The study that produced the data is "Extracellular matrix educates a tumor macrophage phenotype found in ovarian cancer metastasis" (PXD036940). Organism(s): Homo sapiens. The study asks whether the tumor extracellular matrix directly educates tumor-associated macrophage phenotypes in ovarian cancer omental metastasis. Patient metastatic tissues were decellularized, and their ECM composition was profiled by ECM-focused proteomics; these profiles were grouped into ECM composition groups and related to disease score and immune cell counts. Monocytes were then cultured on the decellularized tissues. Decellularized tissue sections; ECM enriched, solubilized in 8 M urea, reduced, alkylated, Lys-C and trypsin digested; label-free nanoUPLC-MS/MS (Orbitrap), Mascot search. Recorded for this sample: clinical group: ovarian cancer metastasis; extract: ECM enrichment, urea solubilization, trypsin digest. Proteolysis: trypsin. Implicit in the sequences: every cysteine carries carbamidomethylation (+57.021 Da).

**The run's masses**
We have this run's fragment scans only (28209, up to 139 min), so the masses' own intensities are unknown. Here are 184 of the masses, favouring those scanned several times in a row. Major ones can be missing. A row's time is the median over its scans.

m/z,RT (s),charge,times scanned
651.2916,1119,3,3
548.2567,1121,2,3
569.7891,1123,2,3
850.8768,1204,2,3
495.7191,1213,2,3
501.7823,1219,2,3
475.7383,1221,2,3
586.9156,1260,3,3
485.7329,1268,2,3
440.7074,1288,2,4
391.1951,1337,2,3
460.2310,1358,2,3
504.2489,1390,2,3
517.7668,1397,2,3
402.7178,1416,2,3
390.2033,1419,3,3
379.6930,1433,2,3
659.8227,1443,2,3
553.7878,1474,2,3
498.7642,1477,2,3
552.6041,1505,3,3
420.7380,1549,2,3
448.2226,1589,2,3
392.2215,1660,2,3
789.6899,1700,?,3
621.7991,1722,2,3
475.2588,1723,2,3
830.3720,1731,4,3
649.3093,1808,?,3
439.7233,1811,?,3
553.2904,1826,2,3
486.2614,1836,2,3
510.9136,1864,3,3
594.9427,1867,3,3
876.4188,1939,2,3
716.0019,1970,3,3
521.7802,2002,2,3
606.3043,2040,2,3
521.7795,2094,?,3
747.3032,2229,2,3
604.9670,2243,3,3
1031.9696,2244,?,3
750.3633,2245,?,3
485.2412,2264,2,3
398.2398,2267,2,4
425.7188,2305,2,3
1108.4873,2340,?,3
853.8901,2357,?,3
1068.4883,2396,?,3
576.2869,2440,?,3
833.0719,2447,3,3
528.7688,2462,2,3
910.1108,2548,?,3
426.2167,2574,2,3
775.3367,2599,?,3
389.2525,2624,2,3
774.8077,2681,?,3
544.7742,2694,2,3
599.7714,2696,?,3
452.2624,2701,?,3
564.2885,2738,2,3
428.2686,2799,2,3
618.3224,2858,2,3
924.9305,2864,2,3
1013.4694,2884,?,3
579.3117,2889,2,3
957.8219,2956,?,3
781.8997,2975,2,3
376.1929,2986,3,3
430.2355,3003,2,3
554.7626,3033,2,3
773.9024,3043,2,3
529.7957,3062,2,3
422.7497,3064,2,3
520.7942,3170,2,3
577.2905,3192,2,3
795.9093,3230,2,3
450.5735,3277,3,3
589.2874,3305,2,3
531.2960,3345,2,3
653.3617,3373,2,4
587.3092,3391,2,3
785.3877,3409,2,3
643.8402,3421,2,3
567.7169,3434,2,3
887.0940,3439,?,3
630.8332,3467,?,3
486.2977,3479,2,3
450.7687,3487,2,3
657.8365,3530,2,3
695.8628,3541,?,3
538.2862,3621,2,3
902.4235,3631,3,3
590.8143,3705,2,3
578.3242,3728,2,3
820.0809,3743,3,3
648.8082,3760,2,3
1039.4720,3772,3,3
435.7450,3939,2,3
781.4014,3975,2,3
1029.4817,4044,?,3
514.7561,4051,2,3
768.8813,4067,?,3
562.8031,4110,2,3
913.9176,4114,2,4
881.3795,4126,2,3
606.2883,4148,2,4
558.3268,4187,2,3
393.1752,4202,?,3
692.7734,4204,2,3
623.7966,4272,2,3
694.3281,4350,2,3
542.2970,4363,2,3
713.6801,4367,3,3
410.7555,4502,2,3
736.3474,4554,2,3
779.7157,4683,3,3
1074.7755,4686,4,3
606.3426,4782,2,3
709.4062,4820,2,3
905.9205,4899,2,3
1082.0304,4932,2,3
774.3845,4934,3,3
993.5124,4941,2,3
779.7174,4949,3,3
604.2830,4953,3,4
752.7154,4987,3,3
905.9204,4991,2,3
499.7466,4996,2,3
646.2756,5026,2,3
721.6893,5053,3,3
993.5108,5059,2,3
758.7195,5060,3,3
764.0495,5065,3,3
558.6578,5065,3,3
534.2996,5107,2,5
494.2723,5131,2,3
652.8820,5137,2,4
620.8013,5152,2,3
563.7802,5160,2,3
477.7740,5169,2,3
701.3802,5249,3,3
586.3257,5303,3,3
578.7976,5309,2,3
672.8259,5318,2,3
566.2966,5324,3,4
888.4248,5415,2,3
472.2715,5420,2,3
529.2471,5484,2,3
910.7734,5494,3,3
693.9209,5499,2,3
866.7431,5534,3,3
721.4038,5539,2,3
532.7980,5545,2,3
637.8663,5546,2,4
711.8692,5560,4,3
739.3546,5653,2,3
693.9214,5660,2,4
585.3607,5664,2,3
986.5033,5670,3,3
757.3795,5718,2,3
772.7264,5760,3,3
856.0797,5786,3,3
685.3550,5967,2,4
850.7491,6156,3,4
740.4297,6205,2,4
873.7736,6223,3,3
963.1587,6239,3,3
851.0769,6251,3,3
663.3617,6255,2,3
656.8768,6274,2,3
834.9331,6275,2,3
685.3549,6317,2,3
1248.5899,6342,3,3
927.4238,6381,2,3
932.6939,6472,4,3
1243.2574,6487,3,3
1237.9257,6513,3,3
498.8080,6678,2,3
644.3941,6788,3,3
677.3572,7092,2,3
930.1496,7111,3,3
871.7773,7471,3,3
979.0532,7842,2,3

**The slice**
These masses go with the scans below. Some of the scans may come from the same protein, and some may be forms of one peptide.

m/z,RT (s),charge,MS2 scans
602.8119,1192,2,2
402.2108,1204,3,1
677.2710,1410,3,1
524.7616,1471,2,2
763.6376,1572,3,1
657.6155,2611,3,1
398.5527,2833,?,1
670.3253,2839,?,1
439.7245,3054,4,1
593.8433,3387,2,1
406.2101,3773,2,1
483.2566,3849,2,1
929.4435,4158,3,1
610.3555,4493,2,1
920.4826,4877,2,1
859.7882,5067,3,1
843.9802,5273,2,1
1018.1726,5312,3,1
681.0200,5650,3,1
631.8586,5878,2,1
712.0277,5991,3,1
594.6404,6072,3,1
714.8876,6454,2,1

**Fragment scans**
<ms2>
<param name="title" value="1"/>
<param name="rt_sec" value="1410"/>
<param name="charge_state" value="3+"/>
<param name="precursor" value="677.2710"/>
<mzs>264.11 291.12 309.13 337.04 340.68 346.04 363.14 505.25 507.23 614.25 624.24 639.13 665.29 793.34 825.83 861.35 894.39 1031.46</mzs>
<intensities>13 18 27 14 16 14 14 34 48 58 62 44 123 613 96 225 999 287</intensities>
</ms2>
Fragment annotation: y4 = 505.25 | y5 +C = 665.29 | y7 +GA = 793.34 | y8 +T = 894.39 | y9 +H = 1031.46 | y14 2+ = 825.83 | y15 2+ +A = 861.35 | b3 +NGH = 309.13 | b6 +ADE = 624.24 | y9-H2O 2+ = 507.23 | b3-H2O = 291.12 | b4-NH3 = 363.14
Plausible peptides:
- NGHADECNTHTGACLGCR	high, 90%
From: Laminin subunit beta-2 (LAMB2, P55268)

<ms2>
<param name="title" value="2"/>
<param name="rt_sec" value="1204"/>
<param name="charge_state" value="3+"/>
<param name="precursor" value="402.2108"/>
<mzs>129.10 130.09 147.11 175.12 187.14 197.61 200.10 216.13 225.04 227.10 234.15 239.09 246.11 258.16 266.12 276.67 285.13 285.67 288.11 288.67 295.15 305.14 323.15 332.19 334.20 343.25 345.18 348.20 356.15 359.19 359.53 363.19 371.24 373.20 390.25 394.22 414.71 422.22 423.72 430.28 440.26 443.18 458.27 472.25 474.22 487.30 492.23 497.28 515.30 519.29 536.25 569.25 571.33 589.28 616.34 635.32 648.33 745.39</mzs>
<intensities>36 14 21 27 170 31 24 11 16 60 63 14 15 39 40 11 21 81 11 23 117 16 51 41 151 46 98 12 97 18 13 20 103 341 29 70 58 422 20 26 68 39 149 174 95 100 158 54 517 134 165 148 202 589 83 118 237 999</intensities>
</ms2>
Fragment annotation: y1 +K = 147.11 | y2 +S = 234.15 | y3 +E = 363.19 | y4 +E = 492.23 | y5 +P = 589.28 | y5 2+ = 295.15 | b2 +RT = 258.16 | b3 +L = 371.24 | b4 +S = 458.27 | b5 +G = 515.30 | b6 +T = 616.34 | y1-H2O = 129.10 | y1-NH3 = 130.09 | y2-H2O = 216.13 | y3-H2O = 345.18 | y4-H2O = 474.22 | b4-H2O = 440.26 | b5-H2O = 497.28 | b7-H2O 2+ = 348.20 | a3 = 343.25 | a4 = 430.28 | a5 = 487.30 | int SGT = 246.11 | int PEE = 356.15 | int PEES = 443.18
Plausible peptides:
- RTLSGTPEESK	very high, 99%
From: a variant or close relative of Collagen alpha-3(VI) chain (COL6A3, P12111)

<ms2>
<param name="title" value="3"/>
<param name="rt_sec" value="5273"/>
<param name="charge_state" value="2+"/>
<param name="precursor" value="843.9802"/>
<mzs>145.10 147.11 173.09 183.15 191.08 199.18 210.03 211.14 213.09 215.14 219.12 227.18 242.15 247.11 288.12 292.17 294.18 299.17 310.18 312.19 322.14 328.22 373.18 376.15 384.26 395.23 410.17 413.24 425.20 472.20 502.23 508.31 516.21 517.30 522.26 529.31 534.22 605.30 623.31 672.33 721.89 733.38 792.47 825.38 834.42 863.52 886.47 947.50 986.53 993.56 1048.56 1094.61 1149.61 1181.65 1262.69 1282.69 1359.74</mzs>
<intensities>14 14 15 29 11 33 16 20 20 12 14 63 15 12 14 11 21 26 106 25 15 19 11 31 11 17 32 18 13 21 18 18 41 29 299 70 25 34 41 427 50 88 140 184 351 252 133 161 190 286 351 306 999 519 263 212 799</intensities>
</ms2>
Fragment annotation: y1 +K = 147.11 | y4 +QIQ[+0.9840] = 517.30 | y6 +SE = 733.38 | y7 +T = 834.42 | y8 +L = 947.50 | y9 +T = 1048.56 | y10 +T = 1149.61 | y11 +I = 1262.69 | y12 +P = 1359.74 | b2 +LL = 227.18 | b3 +T = 328.22 | y13-H2O 2+ = 721.89 | a2 = 199.18 | int PI-CO = 183.15 | int PI = 211.14 | int LT = 215.14 | int QI = 242.15 | int LTP-H2O = 294.18 | int LTP = 312.19 | int TPIT = 413.24
Plausible peptides:
- LLTPITTLTSEQIQ[+0.9840]K	low, 50%
- LLTPITTLTSEQ[+0.9840]IQK	low, 45%
Same sequence; the site is what is uncertain.
From: Collagen alpha-3(VI) chain (COL6A3, P12111)

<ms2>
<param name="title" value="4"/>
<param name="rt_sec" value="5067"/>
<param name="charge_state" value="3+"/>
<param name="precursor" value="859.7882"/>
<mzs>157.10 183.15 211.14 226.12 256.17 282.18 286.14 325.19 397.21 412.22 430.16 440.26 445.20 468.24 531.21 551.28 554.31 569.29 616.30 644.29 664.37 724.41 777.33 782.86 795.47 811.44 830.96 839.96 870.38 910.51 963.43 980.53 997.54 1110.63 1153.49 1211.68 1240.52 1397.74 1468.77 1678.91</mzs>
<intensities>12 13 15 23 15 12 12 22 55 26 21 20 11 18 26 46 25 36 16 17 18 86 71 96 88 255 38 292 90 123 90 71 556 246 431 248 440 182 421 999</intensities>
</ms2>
Fragment annotation: y4 = 440.26 | y5 +N = 554.31 | y7 +GI = 724.41 | y8 +S = 811.44 | y9 +V = 910.51 | y10 +S = 997.54 | y11 +I = 1110.63 | y12 +T = 1211.68 | y14 +N[+0.9840]A = 1397.74 | y15 +A = 1468.77 | y17 +PI = 1678.91 | y17 2+ = 839.96 | b2 +GV = 157.10 | b3 +V = 256.17 | y17-H2O 2+ = 830.96 | int IP-CO = 183.15 | int IP = 211.14 | int PIA = 282.18 | int PIAN[+0.9840] = 397.21 | int DEQG = 430.16 | int VTDE = 445.20 | int PIAN[+0.9840]A = 468.24 | int PIAN[+0.9840]AT = 569.29
Plausible peptides:
- GVVTDEQGIPIAN[+0.9840]ATISVSGINHGVK	high, 95%
From: Adipocyte enhancer-binding protein 1 (AEBP1, Q8IUX7)

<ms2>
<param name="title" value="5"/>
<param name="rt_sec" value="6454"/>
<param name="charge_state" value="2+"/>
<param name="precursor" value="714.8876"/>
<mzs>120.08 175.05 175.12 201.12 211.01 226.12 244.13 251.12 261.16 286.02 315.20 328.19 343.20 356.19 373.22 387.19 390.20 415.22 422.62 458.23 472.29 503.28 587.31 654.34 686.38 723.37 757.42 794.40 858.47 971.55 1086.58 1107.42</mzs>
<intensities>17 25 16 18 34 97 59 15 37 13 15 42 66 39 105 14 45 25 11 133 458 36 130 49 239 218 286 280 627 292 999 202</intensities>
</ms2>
Fragment annotation: y1 +R = 175.12 | y3 +PT = 373.22 | y4 +V = 472.29 | y5 +D = 587.31 | y6 +V = 686.38 | y7 +A = 757.42 | y8 +T = 858.47 | y9 +L = 971.55 | y10 +D = 1086.58 | b2 +[+43.0058]-SL = 244.13 | b3 +V = 343.20 | b4 +D = 458.23 | y3-NH3 = 356.19 | b2-H2O = 226.12 | b6-H2O = 654.34 | a3 = 315.20 | int LVD = 328.19 | int TAVD = 387.19
Plausible peptides:
- [+43.0058]-SLVDLTAVDVPTR	high, 90%
From: NADH dehydrogenase [ubiquinone] iron-sulfur protein 3, mitochondrial (NDUFS3, O75489)

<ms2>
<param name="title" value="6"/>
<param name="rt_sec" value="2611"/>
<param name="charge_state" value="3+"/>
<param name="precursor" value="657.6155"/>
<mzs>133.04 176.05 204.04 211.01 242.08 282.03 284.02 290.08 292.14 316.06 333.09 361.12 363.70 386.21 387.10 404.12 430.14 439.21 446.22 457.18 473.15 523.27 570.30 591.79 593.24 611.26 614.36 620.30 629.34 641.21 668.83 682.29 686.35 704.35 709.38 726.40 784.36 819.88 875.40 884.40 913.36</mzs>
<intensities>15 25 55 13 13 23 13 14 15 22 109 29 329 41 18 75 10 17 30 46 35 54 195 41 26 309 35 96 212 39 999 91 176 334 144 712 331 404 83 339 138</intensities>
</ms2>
Fragment annotation: y4 = 386.21 | y7 +PSR = 726.40 | y7 2+ = 363.70 | y11 2+ = 591.79 | y12 2+ +G = 620.30 | y13 2+ +P = 668.83 | y14 2+ +A = 704.35 | y15 2+ +C = 784.36 | y16 2+ +A = 819.88 | y17 2+ +E = 884.40 | b1 +[+43.0058]-C = 204.04 | b2 +E = 333.09 | b3 +A = 404.12 | y7-NH3 = 709.38 | y17-H2O 2+ = 875.40 | a1 = 176.05 | int PGH = 292.14 | int EAC = 361.12 | int PGHF = 439.21 | int HFGD = 457.18 | int PGHFGD = 611.26 | immonium C(cam) = 133.04
Plausible peptides:
- [+43.0058]-CEACAPGHFGDPSRPGGR	high, 90%
From: Laminin subunit beta-2 (LAMB2, P55268)

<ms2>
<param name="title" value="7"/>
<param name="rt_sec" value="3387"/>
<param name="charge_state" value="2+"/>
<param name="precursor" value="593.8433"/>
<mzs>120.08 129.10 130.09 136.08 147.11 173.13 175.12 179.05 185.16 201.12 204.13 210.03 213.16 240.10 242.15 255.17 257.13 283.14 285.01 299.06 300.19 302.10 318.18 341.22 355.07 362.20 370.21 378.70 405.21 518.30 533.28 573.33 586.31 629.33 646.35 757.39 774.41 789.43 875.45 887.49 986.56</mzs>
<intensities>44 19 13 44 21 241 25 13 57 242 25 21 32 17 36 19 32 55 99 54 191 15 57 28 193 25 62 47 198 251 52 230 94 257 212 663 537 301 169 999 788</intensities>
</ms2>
Fragment annotation: y1 +K = 147.11 | y2 +G = 204.13 | y3 +N = 318.18 | y4 +S = 405.21 | y5 +L = 518.30 | y6 +Q = 646.35 | y7 +Q = 774.41 | y8 +I = 887.49 | y9 +V = 986.56 | b2 +SI = 201.12 | b3 +V = 300.19 | y1-H2O = 129.10 | y1-NH3 = 130.09 | y6-NH3 = 629.33 | y7-NH3 = 757.39 | y7-H2O 2+ = 378.70 | a2 = 173.13 | int IV-CO = 185.16 | int IV = 213.16 | int IQ = 242.15 | int QQ = 257.13 | int VIQ = 341.22 | int IQQ = 370.21
Plausible peptides:
- SIVIQQLSNGK	very high, 99%
From: Dolichyl-diphosphooligosaccharide--protein glycosyltransferase 48 kDa subunit (DDOST, P39656)

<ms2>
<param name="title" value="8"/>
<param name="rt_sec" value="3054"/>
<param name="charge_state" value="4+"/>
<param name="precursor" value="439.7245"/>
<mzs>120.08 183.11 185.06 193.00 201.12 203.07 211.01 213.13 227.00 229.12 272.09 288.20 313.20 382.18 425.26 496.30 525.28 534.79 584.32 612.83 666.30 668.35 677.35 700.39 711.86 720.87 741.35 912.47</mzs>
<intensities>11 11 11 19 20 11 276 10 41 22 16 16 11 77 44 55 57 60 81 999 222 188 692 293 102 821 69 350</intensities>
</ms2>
Fragment annotation: y2 +IR = 288.20 | y3 +H = 425.26 | y3 2+ = 213.13 | y4 +A = 496.30 | y6 +GF = 700.39 | y8 +PD = 912.47 | y9 2+ +R = 534.79 | y10 2+ +V = 584.32 | y11 2+ +G = 612.83 | y12 2+ +E = 677.35 | y13 2+ +S = 720.87 | b2 +ID = 229.12 | y12-H2O 2+ = 668.35 | y13-H2O 2+ = 711.86 | a2 = 201.12 | int DS-H2O = 185.06 | int DS = 203.07 | int GVR = 313.20 | immonium F = 120.08
Plausible peptides:
- IDSSEGVRPDGFAHIR	very high, 99%
From: Collagen alpha-3(VI) chain (COL6A3, P12111)

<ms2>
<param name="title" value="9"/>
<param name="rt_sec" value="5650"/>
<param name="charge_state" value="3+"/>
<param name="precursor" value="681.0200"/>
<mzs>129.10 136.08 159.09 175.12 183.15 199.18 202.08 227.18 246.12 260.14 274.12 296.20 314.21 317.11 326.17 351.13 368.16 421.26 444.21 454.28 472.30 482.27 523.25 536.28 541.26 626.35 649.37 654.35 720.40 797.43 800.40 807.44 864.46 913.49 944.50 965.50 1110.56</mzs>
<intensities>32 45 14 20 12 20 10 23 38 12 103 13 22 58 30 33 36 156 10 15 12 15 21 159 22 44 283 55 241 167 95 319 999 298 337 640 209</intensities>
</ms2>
Fragment annotation: y1 +R = 175.12 | y3 +FV = 421.26 | y4 +D = 536.28 | y5 +L = 649.37 | y6 +A = 720.40 | y7 +S = 807.44 | y8 +G = 864.46 | y9 +T = 965.50 | b2 +MK = 260.14 | b8 = 800.40 | b9 +L = 913.49 | y10-H2O = 1110.56 | int PLD = 326.17 | int PLDGSA = 541.26 | immonium Y = 136.08
Plausible peptides:
- MKPLDGSALYTGSALDFVR	very high, 99%
From: Collagen alpha-3(VI) chain (COL6A3, P12111)

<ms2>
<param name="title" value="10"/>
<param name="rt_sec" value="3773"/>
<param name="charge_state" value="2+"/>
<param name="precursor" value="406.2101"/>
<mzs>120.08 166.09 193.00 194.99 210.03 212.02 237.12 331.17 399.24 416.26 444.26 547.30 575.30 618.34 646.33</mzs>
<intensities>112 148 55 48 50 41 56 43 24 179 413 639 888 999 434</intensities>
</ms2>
Fragment annotation: y1 +F = 166.09 | y2 +A = 237.12 | b3 +RSS = 331.17 | b4 +I = 444.26 | b5 +M = 575.30 | b6 +A = 646.33 | a4 = 416.26 | a5 = 547.30 | a6 = 618.34 | immonium F = 120.08
Plausible peptides:
- RSSIMAF	high, 95%
From: Collagen alpha-3(VI) chain (COL6A3, P12111)

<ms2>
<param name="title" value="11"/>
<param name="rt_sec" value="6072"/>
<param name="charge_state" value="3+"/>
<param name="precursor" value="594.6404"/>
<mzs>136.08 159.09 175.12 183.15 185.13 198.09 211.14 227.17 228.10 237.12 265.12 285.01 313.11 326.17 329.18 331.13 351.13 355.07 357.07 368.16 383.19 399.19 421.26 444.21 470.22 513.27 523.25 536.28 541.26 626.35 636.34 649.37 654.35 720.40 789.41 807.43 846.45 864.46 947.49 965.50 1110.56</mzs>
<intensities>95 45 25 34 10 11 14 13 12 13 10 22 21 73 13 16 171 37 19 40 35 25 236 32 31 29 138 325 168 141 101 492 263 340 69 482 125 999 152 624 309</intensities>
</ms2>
Relative to scan 9, this peptide measures about 259.14 Da lighter. Shared peaks include scan 9's y1, y3, y4, y5, y6, y7, y8 and y9. Shifted by that mass: that scan's b8 to 541.26 (b6 here), b9 to 654.35 (b7 here).
Fragment annotation: y1 +R = 175.12 | y3 +FV = 421.26 | y4 +D = 536.28 | y5 +L = 649.37 | y6 +A = 720.40 | y7 +S = 807.43 | y8 +G = 864.46 | y9 +T = 965.50 | b2 +PL = 211.14 | b3 +D = 326.17 | b4 +G = 383.19 | b5 +S = 470.22 | b6 +A = 541.26 | b7 +L = 654.35 | y8-H2O = 846.45 | y9-H2O = 947.49 | y10-H2O = 1110.56 | b6-H2O = 523.25 | b7-H2O = 636.34 | a2 = 183.15 | a6 = 513.27 | a7 = 626.35 | int AL = 185.13 | int YT-CO = 237.12 | int YT = 265.12 | int GSAL = 329.18 | int DGSA = 331.13 | immonium Y = 136.08
Plausible peptides:
- PLDGSALYTGSALDFVR	very high, 99%
From: Collagen alpha-3(VI) chain (COL6A3, P12111)

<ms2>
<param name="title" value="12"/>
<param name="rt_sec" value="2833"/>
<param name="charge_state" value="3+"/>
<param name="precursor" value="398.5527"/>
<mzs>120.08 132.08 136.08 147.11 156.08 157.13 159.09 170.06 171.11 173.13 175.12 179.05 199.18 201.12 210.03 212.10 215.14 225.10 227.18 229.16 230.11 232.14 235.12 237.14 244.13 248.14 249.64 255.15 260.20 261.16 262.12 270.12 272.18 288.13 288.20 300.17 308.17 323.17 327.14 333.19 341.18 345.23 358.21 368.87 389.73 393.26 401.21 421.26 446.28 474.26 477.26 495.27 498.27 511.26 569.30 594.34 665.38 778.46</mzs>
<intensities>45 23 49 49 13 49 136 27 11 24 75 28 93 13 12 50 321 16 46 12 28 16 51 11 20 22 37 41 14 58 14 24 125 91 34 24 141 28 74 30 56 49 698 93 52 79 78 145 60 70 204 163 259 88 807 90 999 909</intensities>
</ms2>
Fragment annotation: y1 +K = 147.11 | y2 +N = 261.16 | y3 +P = 358.21 | y4 +H = 495.27 | y4 2+ = 248.14 | y5 +V = 594.34 | y6 +A = 665.38 | y6 2+ = 333.19 | y7 +L = 778.46 | y7 2+ = 389.73 | b3 +AGT = 230.11 | y2-NH3 = 244.13 | y3-NH3 = 341.18 | y4-H2O = 477.26 | y8-NH3 2+ = 474.26 | b3-H2O = 212.10 | b5-H2O = 511.26 | int AV = 171.11 | int HP = 235.12 | int VH = 237.14 | int TW-H2O = 270.12 | int WL-CO = 272.18 | int TW = 288.13 | int WL = 300.17 | int AVH = 308.17 | int LAVH = 421.26 | immonium W = 159.09
Plausible peptides:
- AGTWLAVHPNK	very high, 99%
From: Sushi domain-containing protein 2 (SUSD2, Q9UGT4)

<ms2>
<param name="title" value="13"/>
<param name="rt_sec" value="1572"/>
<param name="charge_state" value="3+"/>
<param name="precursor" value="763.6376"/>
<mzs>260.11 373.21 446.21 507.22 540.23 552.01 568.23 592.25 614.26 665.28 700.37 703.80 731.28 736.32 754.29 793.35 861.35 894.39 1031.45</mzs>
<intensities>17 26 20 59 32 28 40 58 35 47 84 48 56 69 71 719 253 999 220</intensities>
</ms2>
Compared with scan 1, this peptide measures about 259.10 Da heavier. Recurring here: that scan's y5, y7, y8, y9 and y15 2+. Moved by the same mass: that scan's b3 to 568.23 (b5 here).
Fragment annotation: y5 = 665.28 | y6 +A = 736.32 | y7 +G = 793.35 | y8 +T = 894.39 | y9 +H = 1031.45 | y12 2+ +CNT = 703.80 | y15 2+ +ADE = 861.35 | b2 +VC = 260.11 | b5 +NGH = 568.23 | b7 +AD = 754.29 | y9-H2O 2+ = 507.22 | a5 = 540.23
Plausible peptides:
- VCNGHADECNTHTGACLGCR	high, 90%
From: Laminin subunit beta-2 (LAMB2, P55268)

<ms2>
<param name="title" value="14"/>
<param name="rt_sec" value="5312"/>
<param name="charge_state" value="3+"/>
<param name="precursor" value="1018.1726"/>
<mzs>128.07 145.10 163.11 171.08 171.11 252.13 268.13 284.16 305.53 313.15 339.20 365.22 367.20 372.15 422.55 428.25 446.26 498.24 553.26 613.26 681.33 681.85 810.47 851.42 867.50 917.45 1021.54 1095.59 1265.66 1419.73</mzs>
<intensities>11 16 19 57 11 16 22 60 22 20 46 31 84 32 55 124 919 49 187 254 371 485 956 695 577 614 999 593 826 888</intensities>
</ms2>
Fragment annotation: y8 = 810.47 | y9 +G = 867.50 | y11 +PM = 1095.59 | y13 +P[+15.9949]G = 1265.66 | y14 2+ +P = 681.85 | y15 +G = 1419.73 | b2 +GI = 171.11 | b3 +P[+15.9949] = 284.16 | b9 = 851.42 | b11 +GL = 1021.54 | int P[+15.9949]G = 171.08 | int P[+15.9949]GP = 268.13 | int P[+15.9949]GAA = 313.15 | int P[+15.9949]GPV = 367.20 | int GEQG = 372.15 | int P[+15.9949]GPVGE = 553.26
Plausible peptides:
- GIP[+15.9949]GPVGEQGLP[+15.9949]GAAGQDGPP[+15.9949]GPMGPP[+15.9949]GLP[+15.9949]GLK	very low, 35%
From: Collagen alpha-1(XI) chain (COL11A1, P12107), if the peptide is right

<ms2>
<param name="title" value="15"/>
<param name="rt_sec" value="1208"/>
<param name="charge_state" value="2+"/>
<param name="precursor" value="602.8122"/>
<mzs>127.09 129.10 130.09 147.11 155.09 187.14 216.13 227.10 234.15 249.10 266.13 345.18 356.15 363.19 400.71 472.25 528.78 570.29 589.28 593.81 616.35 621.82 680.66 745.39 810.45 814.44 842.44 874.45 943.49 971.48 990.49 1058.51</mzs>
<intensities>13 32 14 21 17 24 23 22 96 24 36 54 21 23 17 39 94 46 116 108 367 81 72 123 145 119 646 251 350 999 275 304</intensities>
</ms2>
The same neutral mass as scan 2, in a different charge state and at about the same time. Recurring here: scan 2's b6, y1, y2, y3 and y5.
Fragment annotation: y1 +K = 147.11 | y2 +S = 234.15 | y3 +E = 363.19 | y5 +PE = 589.28 | b6 = 616.35 | b8 +PE = 842.44 | b9 +E = 971.48 | b10 +S = 1058.51 | y1-H2O = 129.10 | y1-NH3 = 130.09 | y2-H2O = 216.13 | y3-H2O = 345.18 | a8 = 814.44 | a9 = 943.49 | prec-H2O 2+ = 593.81 | int PE = 227.10 | int PEE = 356.15
Plausible peptides:
- RTLSGTPEESK	high, 85%
From: a variant or close relative of Collagen alpha-3(VI) chain (COL6A3, P12111)

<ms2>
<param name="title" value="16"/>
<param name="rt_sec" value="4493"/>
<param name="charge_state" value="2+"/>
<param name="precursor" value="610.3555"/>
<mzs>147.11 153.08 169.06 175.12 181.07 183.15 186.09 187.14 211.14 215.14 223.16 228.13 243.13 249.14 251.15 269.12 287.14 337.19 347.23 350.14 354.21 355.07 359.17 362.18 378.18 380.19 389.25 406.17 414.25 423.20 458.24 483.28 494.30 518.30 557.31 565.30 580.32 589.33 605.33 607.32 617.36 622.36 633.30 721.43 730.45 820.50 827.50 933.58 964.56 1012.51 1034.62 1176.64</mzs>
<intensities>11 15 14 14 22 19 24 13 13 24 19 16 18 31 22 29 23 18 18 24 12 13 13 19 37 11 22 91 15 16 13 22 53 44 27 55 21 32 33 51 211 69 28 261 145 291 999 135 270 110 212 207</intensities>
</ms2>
Fragment annotation: y1 +K = 147.11 | y3 +TV = 347.23 | y4 +F = 494.30 | y5 +Q = 622.36 | y6 +V = 721.43 | y7 +V = 820.50 | y8 +L = 933.58 | y9 +T = 1034.62 | b2 +GQ = 186.09 | b3 +T = 287.14 | y5-NH3 = 605.33 | b2-NH3 = 169.06 | b3-H2O = 269.12
Plausible peptides:
- GQTLVVQFTVK	very high, 99%
From: Calreticulin (CALR, P27797)

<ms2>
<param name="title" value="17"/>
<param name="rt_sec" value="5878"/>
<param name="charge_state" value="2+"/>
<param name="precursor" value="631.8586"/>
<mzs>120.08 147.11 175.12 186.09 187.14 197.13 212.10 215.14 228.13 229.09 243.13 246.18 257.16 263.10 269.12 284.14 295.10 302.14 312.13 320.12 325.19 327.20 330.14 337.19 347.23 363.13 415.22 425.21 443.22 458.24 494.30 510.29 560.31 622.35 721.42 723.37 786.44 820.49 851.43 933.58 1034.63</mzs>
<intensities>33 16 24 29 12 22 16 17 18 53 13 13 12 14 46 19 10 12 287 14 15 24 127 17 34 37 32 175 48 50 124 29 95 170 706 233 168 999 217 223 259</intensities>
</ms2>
Relative to scan 16, this peptide measures about 43.01 Da heavier. The peaks in common include that scan's y1, y3, y4, y5, y6, y7, y8 and y9. Shifted by that mass: scan 16's b2 to 229.09, b3 to 330.14.
Fragment annotation: y1 +K = 147.11 | y2 +V = 246.18 | y3 +T = 347.23 | y4 +F = 494.30 | y5 +Q = 622.35 | y6 +V = 721.42 | y7 +V = 820.49 | y8 +L = 933.58 | y9 +T = 1034.63 | b2 +[+43.0058]-GQ = 229.09 | b3 +T = 330.14 | b4 +L = 443.22 | b3-H2O = 312.13 | b4-H2O = 425.21 | int TL-CO = 187.14 | int TL-H2O = 197.13 | int TL = 215.14 | int VQ = 228.13 | int VVQ = 327.20 | immonium F = 120.08
Plausible peptides:
- [+43.0058]-GQTLVVQFTVK	high, 85%
From: Calreticulin (CALR, P27797)

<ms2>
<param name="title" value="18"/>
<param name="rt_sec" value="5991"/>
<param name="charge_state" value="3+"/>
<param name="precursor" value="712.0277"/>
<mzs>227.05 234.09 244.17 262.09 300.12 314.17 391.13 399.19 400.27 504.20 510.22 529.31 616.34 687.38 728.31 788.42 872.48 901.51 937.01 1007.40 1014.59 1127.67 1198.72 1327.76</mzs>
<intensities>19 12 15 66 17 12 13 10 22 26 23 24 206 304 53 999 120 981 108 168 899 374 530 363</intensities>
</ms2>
Fragment annotation: y2 +PK = 244.17 | y3 +R = 400.27 | y4 +E = 529.31 | y5 +S = 616.34 | y6 +A = 687.38 | y7 +T = 788.42 | y8 +L = 901.51 | y9 +L = 1014.59 | y10 +L = 1127.67 | y11 +A = 1198.72 | y12 +E = 1327.76 | y16 2+ = 872.48 | b2 +TC = 262.09 | b3 +E = 391.13 | b9 = 1007.40 | a2 = 234.09 | int LEA = 314.17
Plausible peptides:
- TCESDTLEALLLTASERPK	very high, 99%
From: UDP-glucose:glycoprotein glucosyltransferase 1 (UGGT1, Q9NYU2)

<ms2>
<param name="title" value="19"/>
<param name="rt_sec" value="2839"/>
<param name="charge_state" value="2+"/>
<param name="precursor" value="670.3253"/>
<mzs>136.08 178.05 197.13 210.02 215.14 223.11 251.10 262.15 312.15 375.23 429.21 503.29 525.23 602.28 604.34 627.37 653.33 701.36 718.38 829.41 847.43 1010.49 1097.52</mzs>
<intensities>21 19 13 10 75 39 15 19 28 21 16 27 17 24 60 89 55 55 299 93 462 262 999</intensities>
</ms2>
Fragment annotation: y2 +SR = 262.15 | y3 +I = 375.23 | y4 +Q = 503.29 | y5 +T = 604.34 | y6 +N = 718.38 | y7 +E = 847.43 | y8 +Y = 1010.49 | y9 +S = 1097.52 | y6-NH3 = 701.36 | y7-H2O = 829.41 | b3-H2O = 312.15 | a2 = 215.14 | int SY-CO = 223.11 | int SY = 251.10 | immonium Y = 136.08
Plausible peptides:
- EISYENTQISR	very high, 99%
From: UDP-glucose:glycoprotein glucosyltransferase 1 (UGGT1, Q9NYU2)

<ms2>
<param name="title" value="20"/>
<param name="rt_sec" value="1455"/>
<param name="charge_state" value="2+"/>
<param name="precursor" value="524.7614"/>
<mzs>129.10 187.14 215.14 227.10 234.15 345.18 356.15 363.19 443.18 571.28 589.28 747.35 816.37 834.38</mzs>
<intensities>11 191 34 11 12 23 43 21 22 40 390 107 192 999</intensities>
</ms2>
Compared with scan 15, the neutral mass is about 156.10 Da lighter. Recurring here: that scan's y2, y3 and y5.
Fragment annotation: y2 +SK = 234.15 | y3 +E = 363.19 | y5 +PE = 589.28 | y7 +GT = 747.35 | y8 +S = 834.38 | b2 +TL = 215.14 | y1-H2O = 129.10 | y3-H2O = 345.18 | y5-H2O = 571.28 | y8-H2O = 816.37 | a2 = 187.14 | int PE = 227.10 | int PEE = 356.15 | int PEES = 443.18
Plausible peptides:
- TLSGTPEESK	very high, 99%
From: a variant or close relative of Collagen alpha-3(VI) chain (COL6A3, P12111)

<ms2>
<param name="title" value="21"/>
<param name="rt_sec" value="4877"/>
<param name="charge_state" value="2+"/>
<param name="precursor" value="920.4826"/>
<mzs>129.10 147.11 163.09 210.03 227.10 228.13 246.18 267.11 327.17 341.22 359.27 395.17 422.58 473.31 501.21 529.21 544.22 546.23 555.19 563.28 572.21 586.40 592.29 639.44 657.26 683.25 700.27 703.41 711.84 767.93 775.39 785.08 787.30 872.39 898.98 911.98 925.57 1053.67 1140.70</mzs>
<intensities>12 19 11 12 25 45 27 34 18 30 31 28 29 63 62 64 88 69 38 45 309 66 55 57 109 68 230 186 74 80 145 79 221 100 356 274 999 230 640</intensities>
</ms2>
Fragment annotation: y1 +K = 147.11 | y2 +V = 246.18 | y3 +L = 359.27 | y4 +N = 473.31 | y5 +L = 586.40 | y8 +PEI = 925.57 | y9 +K = 1053.67 | y10 +S = 1140.70 | y12 2+ +HQ = 703.41 | y13 2+ +E = 767.93 | b4 = 572.21 | b5 +Q = 700.27 | b6 +S = 787.30 | y1-H2O = 129.10 | b5-NH3 = 683.25 | a1 = 163.09 | prec-NH3 2+ = 911.98 | int PE = 227.10 | int LN = 228.13 | int EH = 267.11 | int ILN = 341.22 | int EHQ = 395.17
Plausible peptides:
- [+43.0058]-FDEHQSKPEILNLVK	high, 90%
From: Collagen alpha-3(VI) chain (COL6A3, P12111)

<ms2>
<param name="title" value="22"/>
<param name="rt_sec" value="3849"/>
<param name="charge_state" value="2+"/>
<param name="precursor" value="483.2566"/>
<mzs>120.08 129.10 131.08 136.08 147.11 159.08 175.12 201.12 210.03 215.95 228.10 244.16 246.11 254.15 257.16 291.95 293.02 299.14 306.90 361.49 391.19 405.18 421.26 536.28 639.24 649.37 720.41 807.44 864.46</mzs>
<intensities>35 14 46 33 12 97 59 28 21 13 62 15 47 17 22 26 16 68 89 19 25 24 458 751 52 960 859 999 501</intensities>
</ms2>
Against scan 11, the neutral mass is about 816.40 Da lighter. Recurring here: that scan's y1, y3, y4, y5, y6, y7 and y8.
Fragment annotation: y1 +R = 175.12 | y3 +FV = 421.26 | y4 +D = 536.28 | y5 +L = 649.37 | y6 +A = 720.41 | y7 +S = 807.44 | y8 +G = 864.46 | b2 +TG = 159.08 | b3 +S = 246.11 | y2-NH3 = 257.16 | b3-H2O = 228.10 | b4-H2O = 299.14 | a2 = 131.08 | immonium F = 120.08
Plausible peptides:
- TGSALDFVR	very high, 99%
From: Collagen alpha-3(VI) chain (COL6A3, P12111)

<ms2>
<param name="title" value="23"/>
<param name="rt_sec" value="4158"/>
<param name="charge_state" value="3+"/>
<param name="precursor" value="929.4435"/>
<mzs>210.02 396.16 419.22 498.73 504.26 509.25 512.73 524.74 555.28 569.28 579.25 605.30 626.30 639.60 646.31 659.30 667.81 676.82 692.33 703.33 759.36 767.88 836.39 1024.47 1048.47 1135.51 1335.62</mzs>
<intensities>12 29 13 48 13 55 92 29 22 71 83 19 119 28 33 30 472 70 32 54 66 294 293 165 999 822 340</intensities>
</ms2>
Fragment annotation: y5 = 419.22 | y6 +C = 579.25 | y7 +L = 692.33 | y9 +GS = 836.39 | y11 +PD = 1048.47 | y11 2+ = 524.74 | y12 +S = 1135.51 | y14 +TV = 1335.62 | b3 +[+43.0058]-TNH = 396.16 | b4 +I = 509.25 | b6 +GH = 703.33 | b9 +TGY = 1024.47 | b9 2+ = 512.73 | b10 2+ +L = 569.28 | b11 2+ +N = 626.30 | b12 2+ +T = 676.82 | y14-H2O 2+ = 659.30 | y16-H2O 2+ = 759.36 | b12-H2O 2+ = 667.81 | b14-H2O 2+ = 767.88
Plausible peptides:
- [+43.0058]-TNHIGHTGYLNTVTVSPDGSLCASGGK	high, 85%
From: Small ribosomal subunit protein RACK1 (RACK1, P63244)

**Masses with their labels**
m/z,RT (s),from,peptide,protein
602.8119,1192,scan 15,RTLSGTPEESK,a variant or close relative of COL6A3
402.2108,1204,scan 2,RTLSGTPEESK,a variant or close relative of COL6A3
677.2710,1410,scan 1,NGHADECNTHTGACLGCR,LAMB2
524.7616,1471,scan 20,TLSGTPEESK,a variant or close relative of COL6A3
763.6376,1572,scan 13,VCNGHADECNTHTGACLGCR,LAMB2
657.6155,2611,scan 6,[+43.0058]-CEACAPGHFGDPSRPGGR,LAMB2
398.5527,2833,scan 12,AGTWLAVHPNK,SUSD2
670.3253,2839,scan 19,EISYENTQISR,UGGT1
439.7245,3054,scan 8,IDSSEGVRPDGFAHIR,COL6A3
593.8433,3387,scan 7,SIVIQQLSNGK,DDOST
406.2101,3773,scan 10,RSSIMAF,COL6A3
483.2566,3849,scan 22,TGSALDFVR,COL6A3
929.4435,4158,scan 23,[+43.0058]-TNHIGHTGYLNTVTVSPDGSLCASGGK,RACK1
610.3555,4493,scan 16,GQTLVVQFTVK,CALR
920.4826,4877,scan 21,[+43.0058]-FDEHQSKPEILNLVK,COL6A3
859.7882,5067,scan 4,GVVTDEQGIPIAN[+0.9840]ATISVSGINHGVK,AEBP1
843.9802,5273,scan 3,LLTPITTLTSEQIQ[+0.9840]K (site uncertain),COL6A3
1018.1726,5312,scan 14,GIP[+15.9949]GPVGEQGLP[+15.9949]GAAGQDGPP[+15.9949]GPMGPP[+15.9949]GLP[+15.9949]GLK (only a guess),"COL11A1, if the peptide is right"
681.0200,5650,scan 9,MKPLDGSALYTGSALDFVR,COL6A3
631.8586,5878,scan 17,[+43.0058]-GQTLVVQFTVK,CALR
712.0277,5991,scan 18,TCESDTLEALLLTASERPK,UGGT1
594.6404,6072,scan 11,PLDGSALYTGSALDFVR,COL6A3
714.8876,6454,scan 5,[+43.0058]-SLVDLTAVDVPTR,NDUFS3

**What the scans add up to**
- Scans 1, 6 and 13: 3 peptides of Laminin subunit beta-2 (LAMB2, P55268). These scans cover residues 878-897 and 965-982 of its 1798 residues.
- Scans 2, 3, 8, 9, 10, 11, 15, 20, 21 and 22: 9 peptides of Collagen alpha-3(VI) chain (COL6A3, P12111) or of its close relatives.
- Scans 18 and 19: 2 peptides of UDP-glucose:glycoprotein glucosyltransferase 1 (UGGT1, Q9NYU2). These scans cover residues 158-176 and 802-812 of its 1555 residues.